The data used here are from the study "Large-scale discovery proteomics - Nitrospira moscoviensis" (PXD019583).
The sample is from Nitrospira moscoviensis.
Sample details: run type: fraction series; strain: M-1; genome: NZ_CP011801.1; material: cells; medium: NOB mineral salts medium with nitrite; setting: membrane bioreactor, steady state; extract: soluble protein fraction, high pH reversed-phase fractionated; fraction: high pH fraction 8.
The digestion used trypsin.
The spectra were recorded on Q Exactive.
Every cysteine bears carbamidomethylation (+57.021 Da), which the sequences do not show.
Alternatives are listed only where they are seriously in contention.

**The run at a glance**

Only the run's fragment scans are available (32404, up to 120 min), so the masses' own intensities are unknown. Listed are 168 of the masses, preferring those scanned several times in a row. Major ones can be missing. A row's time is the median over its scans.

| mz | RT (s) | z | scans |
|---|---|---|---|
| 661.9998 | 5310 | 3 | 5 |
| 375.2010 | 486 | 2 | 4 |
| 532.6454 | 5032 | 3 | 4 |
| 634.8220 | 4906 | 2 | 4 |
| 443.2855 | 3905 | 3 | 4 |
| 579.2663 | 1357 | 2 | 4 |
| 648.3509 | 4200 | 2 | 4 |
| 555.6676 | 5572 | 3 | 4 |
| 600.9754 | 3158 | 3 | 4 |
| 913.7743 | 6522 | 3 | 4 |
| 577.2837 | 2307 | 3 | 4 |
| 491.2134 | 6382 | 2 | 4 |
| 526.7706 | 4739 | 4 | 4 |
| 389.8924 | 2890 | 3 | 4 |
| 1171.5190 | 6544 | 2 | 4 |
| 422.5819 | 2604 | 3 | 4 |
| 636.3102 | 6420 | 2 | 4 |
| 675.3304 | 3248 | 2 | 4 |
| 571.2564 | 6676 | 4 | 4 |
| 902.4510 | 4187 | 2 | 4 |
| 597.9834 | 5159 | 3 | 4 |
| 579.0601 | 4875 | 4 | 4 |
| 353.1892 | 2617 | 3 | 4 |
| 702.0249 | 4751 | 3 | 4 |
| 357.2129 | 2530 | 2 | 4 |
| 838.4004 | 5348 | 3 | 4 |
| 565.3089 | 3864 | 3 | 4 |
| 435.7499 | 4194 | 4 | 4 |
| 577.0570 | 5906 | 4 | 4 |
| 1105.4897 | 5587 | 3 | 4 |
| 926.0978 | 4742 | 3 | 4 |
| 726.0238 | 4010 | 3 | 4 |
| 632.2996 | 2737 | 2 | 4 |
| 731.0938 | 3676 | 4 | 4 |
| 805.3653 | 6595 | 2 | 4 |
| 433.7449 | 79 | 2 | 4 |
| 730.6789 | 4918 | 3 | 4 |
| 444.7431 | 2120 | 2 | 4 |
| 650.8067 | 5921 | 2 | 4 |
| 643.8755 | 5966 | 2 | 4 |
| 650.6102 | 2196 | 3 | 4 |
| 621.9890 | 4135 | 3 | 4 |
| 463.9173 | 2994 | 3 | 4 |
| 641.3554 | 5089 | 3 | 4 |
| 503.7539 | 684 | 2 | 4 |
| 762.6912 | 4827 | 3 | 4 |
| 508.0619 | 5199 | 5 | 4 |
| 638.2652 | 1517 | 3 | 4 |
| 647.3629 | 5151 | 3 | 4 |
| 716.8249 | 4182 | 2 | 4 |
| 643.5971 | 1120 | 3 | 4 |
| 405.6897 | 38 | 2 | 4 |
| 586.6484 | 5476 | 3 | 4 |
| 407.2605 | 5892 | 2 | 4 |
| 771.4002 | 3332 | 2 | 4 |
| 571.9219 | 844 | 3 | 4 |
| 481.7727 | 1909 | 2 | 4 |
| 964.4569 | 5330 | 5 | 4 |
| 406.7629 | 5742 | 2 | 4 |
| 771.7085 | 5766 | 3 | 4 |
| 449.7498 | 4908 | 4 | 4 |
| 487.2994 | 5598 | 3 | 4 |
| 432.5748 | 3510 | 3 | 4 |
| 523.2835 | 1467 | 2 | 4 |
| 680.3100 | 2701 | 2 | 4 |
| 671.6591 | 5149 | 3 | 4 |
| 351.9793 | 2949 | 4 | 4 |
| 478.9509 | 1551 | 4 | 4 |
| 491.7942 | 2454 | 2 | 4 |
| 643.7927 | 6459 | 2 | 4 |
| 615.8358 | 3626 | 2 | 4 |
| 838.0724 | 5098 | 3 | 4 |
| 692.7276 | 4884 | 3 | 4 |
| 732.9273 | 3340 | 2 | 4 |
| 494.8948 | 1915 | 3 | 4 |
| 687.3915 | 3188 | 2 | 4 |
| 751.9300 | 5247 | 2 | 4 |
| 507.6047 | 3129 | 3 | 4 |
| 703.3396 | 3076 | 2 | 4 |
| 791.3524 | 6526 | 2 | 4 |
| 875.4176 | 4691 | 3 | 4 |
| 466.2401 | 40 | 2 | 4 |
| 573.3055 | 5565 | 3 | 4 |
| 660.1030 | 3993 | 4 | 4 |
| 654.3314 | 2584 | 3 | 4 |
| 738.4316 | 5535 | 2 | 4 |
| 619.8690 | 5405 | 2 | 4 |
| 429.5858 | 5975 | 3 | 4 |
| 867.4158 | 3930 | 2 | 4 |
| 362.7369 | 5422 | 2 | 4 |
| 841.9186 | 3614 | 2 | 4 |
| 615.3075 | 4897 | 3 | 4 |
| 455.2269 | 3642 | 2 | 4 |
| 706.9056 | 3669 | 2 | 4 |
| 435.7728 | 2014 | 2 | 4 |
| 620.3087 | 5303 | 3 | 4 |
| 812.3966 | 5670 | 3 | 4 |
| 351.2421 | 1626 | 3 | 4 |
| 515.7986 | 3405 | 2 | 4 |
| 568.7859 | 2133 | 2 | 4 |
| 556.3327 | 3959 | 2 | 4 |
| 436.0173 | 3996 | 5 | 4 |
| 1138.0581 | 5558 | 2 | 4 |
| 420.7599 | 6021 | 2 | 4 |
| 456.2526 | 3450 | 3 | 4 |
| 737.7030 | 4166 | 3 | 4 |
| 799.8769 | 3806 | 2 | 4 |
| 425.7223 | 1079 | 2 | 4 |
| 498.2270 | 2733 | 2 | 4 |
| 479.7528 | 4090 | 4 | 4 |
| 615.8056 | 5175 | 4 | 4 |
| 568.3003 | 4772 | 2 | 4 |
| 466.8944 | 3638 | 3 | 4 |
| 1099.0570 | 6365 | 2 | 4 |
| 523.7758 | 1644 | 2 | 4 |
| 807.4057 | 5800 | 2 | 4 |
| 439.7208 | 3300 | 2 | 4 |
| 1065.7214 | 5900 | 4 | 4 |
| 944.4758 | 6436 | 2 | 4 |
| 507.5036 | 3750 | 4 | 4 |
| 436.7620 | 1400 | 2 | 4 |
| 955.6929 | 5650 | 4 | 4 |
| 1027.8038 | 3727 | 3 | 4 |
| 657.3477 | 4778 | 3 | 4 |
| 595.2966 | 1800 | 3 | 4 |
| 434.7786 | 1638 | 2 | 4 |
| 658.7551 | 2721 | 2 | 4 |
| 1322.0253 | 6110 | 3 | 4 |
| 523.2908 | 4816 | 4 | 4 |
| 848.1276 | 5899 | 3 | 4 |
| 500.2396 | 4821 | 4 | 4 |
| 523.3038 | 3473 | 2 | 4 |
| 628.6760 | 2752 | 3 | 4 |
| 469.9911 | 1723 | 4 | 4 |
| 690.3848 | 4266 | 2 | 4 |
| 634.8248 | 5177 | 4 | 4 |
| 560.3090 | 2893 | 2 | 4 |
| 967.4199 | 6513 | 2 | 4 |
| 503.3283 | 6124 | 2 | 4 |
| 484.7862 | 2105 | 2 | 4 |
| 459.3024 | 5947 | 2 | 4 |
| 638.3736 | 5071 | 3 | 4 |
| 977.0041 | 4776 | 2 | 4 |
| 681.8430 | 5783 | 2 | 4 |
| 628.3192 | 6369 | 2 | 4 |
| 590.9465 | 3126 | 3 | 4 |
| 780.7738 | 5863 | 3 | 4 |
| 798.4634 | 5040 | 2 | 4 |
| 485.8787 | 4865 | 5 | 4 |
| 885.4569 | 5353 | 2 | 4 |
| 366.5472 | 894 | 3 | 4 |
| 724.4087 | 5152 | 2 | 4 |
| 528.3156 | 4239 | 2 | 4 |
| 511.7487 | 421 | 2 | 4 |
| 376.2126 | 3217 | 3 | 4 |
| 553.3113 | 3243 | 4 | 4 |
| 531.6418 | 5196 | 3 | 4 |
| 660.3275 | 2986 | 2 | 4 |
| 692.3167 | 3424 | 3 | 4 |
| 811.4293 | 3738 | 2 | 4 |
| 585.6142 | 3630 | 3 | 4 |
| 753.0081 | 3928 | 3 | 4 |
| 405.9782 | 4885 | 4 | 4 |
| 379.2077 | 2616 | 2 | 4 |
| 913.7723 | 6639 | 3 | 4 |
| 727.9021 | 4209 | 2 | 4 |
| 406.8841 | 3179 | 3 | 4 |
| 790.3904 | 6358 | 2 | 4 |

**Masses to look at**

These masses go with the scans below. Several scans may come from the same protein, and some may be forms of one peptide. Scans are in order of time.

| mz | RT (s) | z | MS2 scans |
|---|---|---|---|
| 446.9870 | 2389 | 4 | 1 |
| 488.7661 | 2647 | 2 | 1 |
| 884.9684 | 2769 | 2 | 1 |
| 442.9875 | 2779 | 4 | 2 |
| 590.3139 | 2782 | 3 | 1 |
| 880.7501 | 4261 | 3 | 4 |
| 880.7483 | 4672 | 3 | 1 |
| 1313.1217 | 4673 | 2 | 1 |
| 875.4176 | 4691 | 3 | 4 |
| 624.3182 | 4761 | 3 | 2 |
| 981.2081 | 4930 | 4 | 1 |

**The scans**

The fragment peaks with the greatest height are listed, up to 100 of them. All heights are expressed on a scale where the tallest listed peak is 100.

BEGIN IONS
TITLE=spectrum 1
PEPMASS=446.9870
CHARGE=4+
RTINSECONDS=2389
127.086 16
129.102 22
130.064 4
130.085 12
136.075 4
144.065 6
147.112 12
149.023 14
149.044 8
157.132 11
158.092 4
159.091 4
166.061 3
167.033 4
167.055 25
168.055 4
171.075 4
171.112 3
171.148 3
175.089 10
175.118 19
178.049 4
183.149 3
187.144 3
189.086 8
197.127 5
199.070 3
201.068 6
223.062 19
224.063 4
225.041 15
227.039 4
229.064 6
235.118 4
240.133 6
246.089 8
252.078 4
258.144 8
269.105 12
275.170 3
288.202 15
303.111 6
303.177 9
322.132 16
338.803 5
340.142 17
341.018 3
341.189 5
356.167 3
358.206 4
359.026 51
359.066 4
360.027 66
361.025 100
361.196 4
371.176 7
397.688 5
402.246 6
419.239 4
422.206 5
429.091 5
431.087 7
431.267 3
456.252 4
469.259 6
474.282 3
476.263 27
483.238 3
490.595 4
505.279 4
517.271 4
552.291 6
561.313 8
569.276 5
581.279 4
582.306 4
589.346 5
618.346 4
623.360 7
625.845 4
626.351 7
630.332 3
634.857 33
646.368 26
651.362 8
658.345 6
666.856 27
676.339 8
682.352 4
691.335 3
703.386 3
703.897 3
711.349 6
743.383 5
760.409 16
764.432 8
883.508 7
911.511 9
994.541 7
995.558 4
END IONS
Candidates:
* IAMHPSRPNVLFM[Oxidation]QK [0.90]
Source protein: Exo-alpha-sialidase (NITMOv2_0447, A0A0K2G7E8)
What each peak is: y1 (147.112), y2 (275.170), y3 (422.206), y4 (569.276), y5 (682.352), y11^2+ (666.856), y12^3+ (490.595), b10^2+ (552.291), y1-18 (129.102), y1-17 (130.085), y2-17 (258.144), y3-64 (358.206), y4-64 (505.279), y11-64^2+ (634.857), y11-17^2+ (658.345), a2 (157.132)

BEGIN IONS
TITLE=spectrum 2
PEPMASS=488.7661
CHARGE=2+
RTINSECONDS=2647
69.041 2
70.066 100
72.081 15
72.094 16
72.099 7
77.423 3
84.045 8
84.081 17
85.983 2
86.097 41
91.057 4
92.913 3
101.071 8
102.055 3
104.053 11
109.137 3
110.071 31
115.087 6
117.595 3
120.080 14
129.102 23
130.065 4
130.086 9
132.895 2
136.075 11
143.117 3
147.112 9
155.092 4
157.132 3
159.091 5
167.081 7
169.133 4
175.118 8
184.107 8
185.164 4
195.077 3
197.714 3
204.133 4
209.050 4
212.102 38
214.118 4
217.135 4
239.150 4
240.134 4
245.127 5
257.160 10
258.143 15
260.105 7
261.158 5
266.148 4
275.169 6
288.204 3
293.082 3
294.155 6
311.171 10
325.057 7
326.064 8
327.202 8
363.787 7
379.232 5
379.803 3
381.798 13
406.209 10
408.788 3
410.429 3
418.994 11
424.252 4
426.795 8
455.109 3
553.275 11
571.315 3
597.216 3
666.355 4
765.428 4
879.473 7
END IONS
Candidates:
* PNVLFMQK [0.99]
Source protein: Exo-alpha-sialidase (NITMOv2_0447, A0A0K2G7E8)
What each peak is: y1 (147.112), y2 (275.169), y3 (406.209), y4 (553.275), y5 (666.355), y6 (765.428), y7 (879.473), b2 (212.102), b3 (311.171), b4 (424.252), b5 (571.315), y1-18 (129.102), y1-17 (130.086), y2-18 (257.160), y2-17 (258.143), b2-17 (195.077), a2 (184.107), int NV (214.118), int MQ (260.105), int LF (261.158), int NVL (327.202), imm P (70.066), imm V (72.081), imm Q-17 (84.045), imm K-17 (84.081), imm L/I (86.097), imm Q (101.071), imm M (104.053), imm F (120.080)

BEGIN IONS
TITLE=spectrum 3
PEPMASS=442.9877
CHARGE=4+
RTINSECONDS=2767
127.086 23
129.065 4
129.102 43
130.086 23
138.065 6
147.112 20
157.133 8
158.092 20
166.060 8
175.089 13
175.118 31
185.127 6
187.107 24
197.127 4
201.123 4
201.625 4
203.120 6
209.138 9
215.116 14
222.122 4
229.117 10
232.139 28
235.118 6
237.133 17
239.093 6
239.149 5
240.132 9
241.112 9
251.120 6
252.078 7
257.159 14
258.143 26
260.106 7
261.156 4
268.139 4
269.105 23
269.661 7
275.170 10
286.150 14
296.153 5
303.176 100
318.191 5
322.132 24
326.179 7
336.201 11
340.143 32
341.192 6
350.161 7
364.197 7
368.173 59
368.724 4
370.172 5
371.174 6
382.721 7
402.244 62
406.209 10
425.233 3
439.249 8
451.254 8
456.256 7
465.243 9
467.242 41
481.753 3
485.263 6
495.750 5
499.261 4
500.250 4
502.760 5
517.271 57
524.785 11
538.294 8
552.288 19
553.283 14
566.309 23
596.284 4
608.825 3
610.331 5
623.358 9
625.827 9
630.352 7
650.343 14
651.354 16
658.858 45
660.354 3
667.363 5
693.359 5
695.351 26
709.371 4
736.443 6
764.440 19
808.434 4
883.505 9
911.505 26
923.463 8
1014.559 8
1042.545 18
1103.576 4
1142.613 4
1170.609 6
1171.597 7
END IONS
Against scan 1, the neutral mass is about 16.00 Da lighter. Recurring here: that scan's b10^2+, y1 and y2. Shifted by that mass, divided by the ion's charge: scan 1's y3 to 406.209, y4 to 553.283, y11^2+ to 658.858, y12^3+ to 485.263.
Candidates:
* IAMHPSRPNVLFMQK [0.99]
Source protein: Exo-alpha-sialidase (NITMOv2_0447, A0A0K2G7E8)
What each peak is: y1 (147.112), y2 (275.170), y3 (406.209), y4 (553.283), y10^2+ (610.331), y11^2+ (658.858), y12^3+ (485.263), y12^4+ (364.197), b2 (185.127), b9^2+ (502.760), b10 (1103.576), b10^2+ (552.288), b11^2+ (608.825), y1-18 (129.102), y1-17 (130.086), y2-18 (257.159), y2-17 (258.143), y11-17^2+ (650.343), a2 (157.133)

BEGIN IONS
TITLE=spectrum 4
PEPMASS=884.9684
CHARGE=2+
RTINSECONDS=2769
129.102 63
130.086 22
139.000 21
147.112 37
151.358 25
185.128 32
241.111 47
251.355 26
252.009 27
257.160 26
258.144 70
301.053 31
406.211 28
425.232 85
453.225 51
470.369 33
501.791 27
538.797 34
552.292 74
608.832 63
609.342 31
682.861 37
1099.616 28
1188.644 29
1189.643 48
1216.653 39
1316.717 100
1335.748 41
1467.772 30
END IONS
The same neutral mass as scan 3, in a different charge state and at about the same time. Recurring here: that scan's b2, b10^2+, b11^2+, y1 and y3.
Candidates:
* IAMHPSRPNVLFMQK [0.90]
Source protein: Exo-alpha-sialidase (NITMOv2_0447, A0A0K2G7E8)
What each peak is: y1 (147.112), y3 (406.211), y11 (1316.717), b2 (185.128), b4 (453.225), b10^2+ (552.292), b11 (1216.653), b11^2+ (608.832), y1-18 (129.102), y1-17 (130.086), y2-18 (257.160), y2-17 (258.144), a4 (425.232)

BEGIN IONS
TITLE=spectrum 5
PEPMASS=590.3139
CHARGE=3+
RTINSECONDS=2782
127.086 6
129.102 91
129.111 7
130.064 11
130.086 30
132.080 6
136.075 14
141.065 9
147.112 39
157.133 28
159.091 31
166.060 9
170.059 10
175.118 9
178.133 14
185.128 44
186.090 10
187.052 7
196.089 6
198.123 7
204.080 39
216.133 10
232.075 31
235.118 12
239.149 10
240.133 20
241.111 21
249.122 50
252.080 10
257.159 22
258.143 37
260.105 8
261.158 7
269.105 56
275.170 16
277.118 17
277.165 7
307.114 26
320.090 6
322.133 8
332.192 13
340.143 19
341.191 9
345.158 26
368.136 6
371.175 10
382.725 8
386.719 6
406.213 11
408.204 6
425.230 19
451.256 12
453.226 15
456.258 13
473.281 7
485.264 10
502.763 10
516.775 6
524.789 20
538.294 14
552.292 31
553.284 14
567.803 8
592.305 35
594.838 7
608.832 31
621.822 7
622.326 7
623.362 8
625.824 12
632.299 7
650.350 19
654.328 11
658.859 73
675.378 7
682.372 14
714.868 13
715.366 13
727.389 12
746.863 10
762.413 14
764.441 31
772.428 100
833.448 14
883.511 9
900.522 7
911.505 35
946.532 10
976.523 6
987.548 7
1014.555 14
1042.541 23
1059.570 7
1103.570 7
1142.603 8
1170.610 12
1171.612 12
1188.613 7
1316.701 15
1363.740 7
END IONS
The same neutral mass as scan 3, at another charge and at about the same time. Shared peaks include that scan's b10^2+, b11^2+, y1, y2, y3, y4, y11^2+ and y12^3+.
Candidates:
* IAMHPSRPNVLFMQK [0.99]
Source protein: Exo-alpha-sialidase (NITMOv2_0447, A0A0K2G7E8)
What each peak is: y1 (147.112), y2 (275.170), y3 (406.213), y4 (553.284), y8 (976.523), y11 (1316.701), y11^2+ (658.859), y12^2+ (727.389), y12^3+ (485.264), b2 (185.128), b4 (453.226), b9^2+ (502.763), b10 (1103.570), b10^2+ (552.292), b11^2+ (608.832), b12 (1363.740), b12^2+ (682.372), y1-18 (129.102), y1-17 (130.086), y2-18 (257.159), y2-17 (258.143), y11-17^2+ (650.350), a2 (157.133), a4 (425.230), int AMH (340.143), int PSR (341.191)
Further peaks fit a co-eluting peptide: FEWGDM[Oxidation]SKPTTLQGR, charge 3, m/z 590.28; its peaks: y1 (175.118), b2 (277.118), y4 (473.281), y6 (675.378), y7 (772.428), y8 (900.522)

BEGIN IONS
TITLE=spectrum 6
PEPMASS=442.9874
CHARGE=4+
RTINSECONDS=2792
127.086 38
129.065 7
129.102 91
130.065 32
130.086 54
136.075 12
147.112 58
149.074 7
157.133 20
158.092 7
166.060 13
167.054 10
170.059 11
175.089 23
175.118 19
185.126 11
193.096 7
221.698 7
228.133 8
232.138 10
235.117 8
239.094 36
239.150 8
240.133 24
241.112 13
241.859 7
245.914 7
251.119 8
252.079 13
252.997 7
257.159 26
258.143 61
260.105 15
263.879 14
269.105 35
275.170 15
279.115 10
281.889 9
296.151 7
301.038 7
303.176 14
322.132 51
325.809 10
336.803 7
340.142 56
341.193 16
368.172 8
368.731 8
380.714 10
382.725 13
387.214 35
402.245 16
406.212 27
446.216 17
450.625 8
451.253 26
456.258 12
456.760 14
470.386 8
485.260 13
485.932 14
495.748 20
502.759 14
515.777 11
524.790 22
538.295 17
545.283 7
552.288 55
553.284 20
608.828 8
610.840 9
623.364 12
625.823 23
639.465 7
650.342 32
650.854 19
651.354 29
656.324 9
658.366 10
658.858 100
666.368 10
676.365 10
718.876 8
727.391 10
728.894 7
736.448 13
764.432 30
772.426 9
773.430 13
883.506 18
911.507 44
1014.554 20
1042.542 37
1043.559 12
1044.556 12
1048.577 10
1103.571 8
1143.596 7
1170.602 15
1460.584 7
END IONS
The same neutral mass as scan 5, in a different charge state and at about the same time. Shared peaks include that scan's b11^2+, y1, y2, y3, y4, y11^2+, y12^2+ and y12^3+.
Candidates:
* IAMHPSRPNVLFMQK [0.99]
Source protein: Exo-alpha-sialidase (NITMOv2_0447, A0A0K2G7E8)
What each peak is: y1 (147.112), y2 (275.170), y3 (406.212), y4 (553.284), y5 (666.368), y11^2+ (658.858), y12^2+ (727.391), y12^3+ (485.260), b2 (185.126), b9^2+ (502.759), b10 (1103.571), b10^2+ (552.288), b11^2+ (608.828), y1-18 (129.102), y1-17 (130.086), y2-18 (257.159), y2-17 (258.143), y11-17^2+ (650.342), y12-17^2+ (718.876), a2 (157.133), int AMH (340.142), int PSR (341.193), int PSRPNV (651.354)

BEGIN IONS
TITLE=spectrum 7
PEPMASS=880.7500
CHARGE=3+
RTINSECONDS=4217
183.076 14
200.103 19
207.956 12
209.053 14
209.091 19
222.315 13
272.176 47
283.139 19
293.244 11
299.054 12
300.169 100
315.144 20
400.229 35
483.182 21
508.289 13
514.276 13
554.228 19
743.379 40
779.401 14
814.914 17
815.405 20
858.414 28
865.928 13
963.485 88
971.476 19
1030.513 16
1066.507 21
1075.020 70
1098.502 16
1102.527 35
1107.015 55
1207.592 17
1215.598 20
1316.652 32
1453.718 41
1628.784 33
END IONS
Candidates:
* LWQPGAGGM[Oxidation]CLHTIMLDQTNPQR [0.98]
Source protein: Exo-alpha-sialidase (NITMOv2_0447, A0A0K2G7E8)
What each peak is: y3 (400.229), y4 (514.276), y6 (743.379), y7 (858.414), y8 (971.476), y9 (1102.527), y10 (1215.598), y11 (1316.652), y12 (1453.718), y20^2+ (1107.015), b2 (300.169), y20-64^2+ (1075.020), y20-17^2+ (1098.502), a2 (272.176), int QPG (283.139), int WQ (315.144)

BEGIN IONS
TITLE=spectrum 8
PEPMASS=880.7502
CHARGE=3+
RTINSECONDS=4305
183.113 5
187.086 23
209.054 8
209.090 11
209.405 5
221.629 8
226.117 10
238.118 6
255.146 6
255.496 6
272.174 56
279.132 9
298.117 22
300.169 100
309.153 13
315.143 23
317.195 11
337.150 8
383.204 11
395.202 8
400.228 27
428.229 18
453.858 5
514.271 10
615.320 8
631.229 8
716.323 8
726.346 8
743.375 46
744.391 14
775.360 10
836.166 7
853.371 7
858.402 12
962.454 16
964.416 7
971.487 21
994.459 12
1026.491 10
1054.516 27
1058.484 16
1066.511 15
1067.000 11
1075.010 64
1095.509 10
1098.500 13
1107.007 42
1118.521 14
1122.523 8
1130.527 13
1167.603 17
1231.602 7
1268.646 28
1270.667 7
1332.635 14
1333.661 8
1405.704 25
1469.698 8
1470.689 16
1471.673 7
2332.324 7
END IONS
Same precursor as scan 7. A modification may sit on another residue here, which would move the fragments between the two sites. Shared peaks include scan 7's b2, y3, y4, y6, y7, y8 and y20^2+.
Candidates:
* LWQPGAGGMCLHTIM[Oxidation]LDQTNPQR [0.99]
Source protein: Exo-alpha-sialidase (NITMOv2_0447, A0A0K2G7E8)
What each peak is: y3 (400.228), y4 (514.271), y5 (615.320), y6 (743.375), y7 (858.402), y8 (971.487), y9 (1118.521), y10 (1231.602), y12 (1469.698), y17^2+ (994.459), y19^2+ (1058.484), y20^2+ (1107.007), b2 (300.169), b3 (428.229), y3-17 (383.204), y6-17 (726.346), y9-64 (1054.516), y10-64 (1167.603), y11-64 (1268.646), y12-64 (1405.704), y17-64^2+ (962.454), y19-64^2+ (1026.491), y20-64^2+ (1075.010), y20-17^2+ (1098.500), a2 (272.174), int QP (226.117), int WQ (315.143)

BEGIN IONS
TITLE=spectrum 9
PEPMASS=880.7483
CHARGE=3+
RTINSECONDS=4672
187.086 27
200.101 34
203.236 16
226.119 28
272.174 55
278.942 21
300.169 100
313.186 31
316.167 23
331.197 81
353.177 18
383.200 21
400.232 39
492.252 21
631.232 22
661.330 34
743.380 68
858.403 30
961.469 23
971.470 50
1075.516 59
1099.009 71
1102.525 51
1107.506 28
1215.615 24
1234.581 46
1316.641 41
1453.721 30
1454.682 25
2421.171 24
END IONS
Same precursor as scan 7, but 8 min later. Recurring here: that scan's b2, y3, y6, y7, y9, y10, y11 and y12.
Candidates:
* LWQPGAGGM[Oxidation]CLHTIMLDQTNPQR [0.85]
Source protein: Exo-alpha-sialidase (NITMOv2_0447, A0A0K2G7E8)
What each peak is: y3 (400.232), y6 (743.380), y7 (858.403), y9 (1102.525), y10 (1215.615), y11 (1316.641), y12 (1453.721), b2 (300.169), y3-17 (383.200), a2 (272.174), int QP (226.119)

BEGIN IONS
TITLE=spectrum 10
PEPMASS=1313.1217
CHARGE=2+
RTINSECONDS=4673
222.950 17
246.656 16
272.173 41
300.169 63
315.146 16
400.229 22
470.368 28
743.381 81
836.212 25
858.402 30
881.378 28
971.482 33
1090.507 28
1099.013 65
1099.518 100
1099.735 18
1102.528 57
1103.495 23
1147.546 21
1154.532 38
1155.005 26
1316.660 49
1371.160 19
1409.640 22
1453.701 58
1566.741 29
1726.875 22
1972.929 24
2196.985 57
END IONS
Candidates:
* LWQPGAGGMCLHTIMLDQTNPQR selected as M+1 [0.90]
Source protein: Exo-alpha-sialidase (NITMOv2_0447, A0A0K2G7E8)
What each peak is: y3 (400.229), y6 (743.381), y7 (858.402), y8 (971.482), y9 (1102.528), y11 (1316.660), y20^2+ (1099.013), b2 (300.169), b13 (1409.640), y20-17^2+ (1090.507), a2 (272.173), int WQ (315.146), y20^2+ 13C (1099.518)

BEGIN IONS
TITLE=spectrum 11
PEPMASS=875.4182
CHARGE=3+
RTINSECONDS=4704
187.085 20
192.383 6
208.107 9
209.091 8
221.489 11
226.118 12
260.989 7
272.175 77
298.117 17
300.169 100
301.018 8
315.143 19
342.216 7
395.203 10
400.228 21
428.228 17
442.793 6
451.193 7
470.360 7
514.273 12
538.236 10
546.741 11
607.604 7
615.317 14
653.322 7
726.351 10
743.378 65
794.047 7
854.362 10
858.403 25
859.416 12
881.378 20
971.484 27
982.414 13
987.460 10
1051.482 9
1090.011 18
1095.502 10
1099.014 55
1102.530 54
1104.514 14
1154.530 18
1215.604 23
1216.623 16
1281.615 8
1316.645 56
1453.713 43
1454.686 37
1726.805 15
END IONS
Compared with scan 9, the neutral mass is about 15.99 Da lighter. Recurring here: that scan's b2, y3, y6, y7, y9, y10, y11 and y12.
Candidates:
* LWQPGAGGMCLHTIMLDQTNPQR [0.99]
Source protein: Exo-alpha-sialidase (NITMOv2_0447, A0A0K2G7E8)
What each peak is: y3 (400.228), y4 (514.273), y5 (615.317), y6 (743.378), y7 (858.403), y8 (971.484), y9 (1102.530), y10 (1215.604), y11 (1316.645), y12 (1453.713), y14 (1726.805), y20^2+ (1099.014), b2 (300.169), b3 (428.228), y6-17 (726.351), y20-18^2+ (1090.011), y21-17^2+ (1154.530), b20-17^2+ (1104.514), a2 (272.175), int QP (226.118), int WQ (315.143)

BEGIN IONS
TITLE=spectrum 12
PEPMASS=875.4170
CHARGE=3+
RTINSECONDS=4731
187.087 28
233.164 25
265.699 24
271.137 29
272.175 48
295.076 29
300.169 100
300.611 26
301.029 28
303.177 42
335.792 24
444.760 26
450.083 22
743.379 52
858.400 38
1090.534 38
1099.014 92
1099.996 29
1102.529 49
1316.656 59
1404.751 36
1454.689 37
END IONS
The same precursor as scan 11 and at about the same time. Recurring here: scan 11's b2, y6, y7, y9, y11 and y20^2+.
Candidates:
* LWQPGAGGMCLHTIMLDQTNPQR [0.90]
Source protein: Exo-alpha-sialidase (NITMOv2_0447, A0A0K2G7E8)
What each peak is: y2 (303.177), y6 (743.379), y7 (858.400), y9 (1102.529), y11 (1316.656), y20^2+ (1099.014), b2 (300.169), a2 (272.175)

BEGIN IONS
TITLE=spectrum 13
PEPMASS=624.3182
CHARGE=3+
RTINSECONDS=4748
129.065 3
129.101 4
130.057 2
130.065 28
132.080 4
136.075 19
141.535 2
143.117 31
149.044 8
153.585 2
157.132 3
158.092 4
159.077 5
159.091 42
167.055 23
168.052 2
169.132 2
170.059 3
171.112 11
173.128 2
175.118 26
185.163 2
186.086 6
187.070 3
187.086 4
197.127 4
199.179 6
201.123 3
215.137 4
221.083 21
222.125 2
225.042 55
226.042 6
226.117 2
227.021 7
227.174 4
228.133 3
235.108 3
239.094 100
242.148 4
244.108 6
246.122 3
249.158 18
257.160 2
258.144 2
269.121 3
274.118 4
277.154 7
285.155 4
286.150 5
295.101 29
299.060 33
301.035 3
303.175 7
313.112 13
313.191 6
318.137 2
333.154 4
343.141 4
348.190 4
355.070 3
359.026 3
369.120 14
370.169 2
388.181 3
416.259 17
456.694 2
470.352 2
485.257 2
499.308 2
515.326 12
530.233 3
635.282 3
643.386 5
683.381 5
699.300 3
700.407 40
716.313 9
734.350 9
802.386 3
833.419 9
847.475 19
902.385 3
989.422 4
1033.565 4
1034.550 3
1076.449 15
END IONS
Candidates:
* LYASQTSSWFGQVIQR [0.99]
Source protein: Exo-alpha-sialidase (NITMOv2_0447, A0A0K2G7E8)
What each peak is: y1 (175.118), y2 (303.175), y3 (416.259), y4 (515.326), y5 (643.386), y6 (700.407), y7 (847.475), b2 (277.154), b3 (348.190), y1-17 (158.092), y2-17 (286.150), y6-17 (683.381), a2 (249.158), int GQV (285.155), int FGQ (333.154), int ASQT (388.181), imm Y (136.075), imm W (159.091)

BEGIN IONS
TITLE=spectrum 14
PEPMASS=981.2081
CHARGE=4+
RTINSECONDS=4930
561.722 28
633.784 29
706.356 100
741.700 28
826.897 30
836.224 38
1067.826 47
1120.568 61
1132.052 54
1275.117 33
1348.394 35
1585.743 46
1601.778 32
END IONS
Candidates:
* GASNMFLYDSSAETGKPLTTHQWYDGTQKPWEFK selected as M+1 [0.40]
* GASNMFLYDSSAETGKPLTTHQ[Deamidated]WYDGTQKPWEFK [0.15]
The 1 Da shift has two readings: isotope or deamidation.
Source protein: Exo-alpha-sialidase (NITMOv2_0447, A0A0K2G7E8), if the peptide is right
What each peak is, assuming the first: y5 (706.356), y9 (1120.568)

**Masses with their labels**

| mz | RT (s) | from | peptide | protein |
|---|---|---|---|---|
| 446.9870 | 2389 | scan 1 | IAMHPSRPNVLFM[Oxidation]QK | Exo-alpha-sialidase (A0A0K2G7E8) |
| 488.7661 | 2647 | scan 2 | PNVLFMQK | Exo-alpha-sialidase (A0A0K2G7E8) |
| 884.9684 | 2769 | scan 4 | IAMHPSRPNVLFMQK | Exo-alpha-sialidase (A0A0K2G7E8) |
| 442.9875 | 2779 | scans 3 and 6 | IAMHPSRPNVLFMQK | Exo-alpha-sialidase (A0A0K2G7E8) |
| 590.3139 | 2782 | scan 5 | IAMHPSRPNVLFMQK | Exo-alpha-sialidase (A0A0K2G7E8) |
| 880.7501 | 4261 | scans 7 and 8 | LWQPGAGGMCLHTIM[Oxidation]LDQTNPQR | Exo-alpha-sialidase (A0A0K2G7E8) |
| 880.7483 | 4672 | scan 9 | LWQPGAGGM[Oxidation]CLHTIMLDQTNPQR | Exo-alpha-sialidase (A0A0K2G7E8) |
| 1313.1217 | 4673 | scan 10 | LWQPGAGGMCLHTIMLDQTNPQR selected as M+1 | Exo-alpha-sialidase (A0A0K2G7E8) |
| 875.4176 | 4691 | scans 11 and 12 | LWQPGAGGMCLHTIMLDQTNPQR | Exo-alpha-sialidase (A0A0K2G7E8) |
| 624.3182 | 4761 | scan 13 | LYASQTSSWFGQVIQR | Exo-alpha-sialidase (A0A0K2G7E8) |
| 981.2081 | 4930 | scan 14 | GASNMFLYDSSAETGKPLTTHQWYDGTQKPWEFK selected as M+1 (only a guess) | Exo-alpha-sialidase (A0A0K2G7E8), if the peptide is right |

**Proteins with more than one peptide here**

- Scans 1, 2, 3, 4, 5, 6, 7, 8, 9, 10, 11, 12 and 13: 4 peptides of Exo-alpha-sialidase (NITMOv2_0447, A0A0K2G7E8). These scans cover residues 51-66, 173-195 and 242-256 of its 393 residues. Scan 14 may belong here too.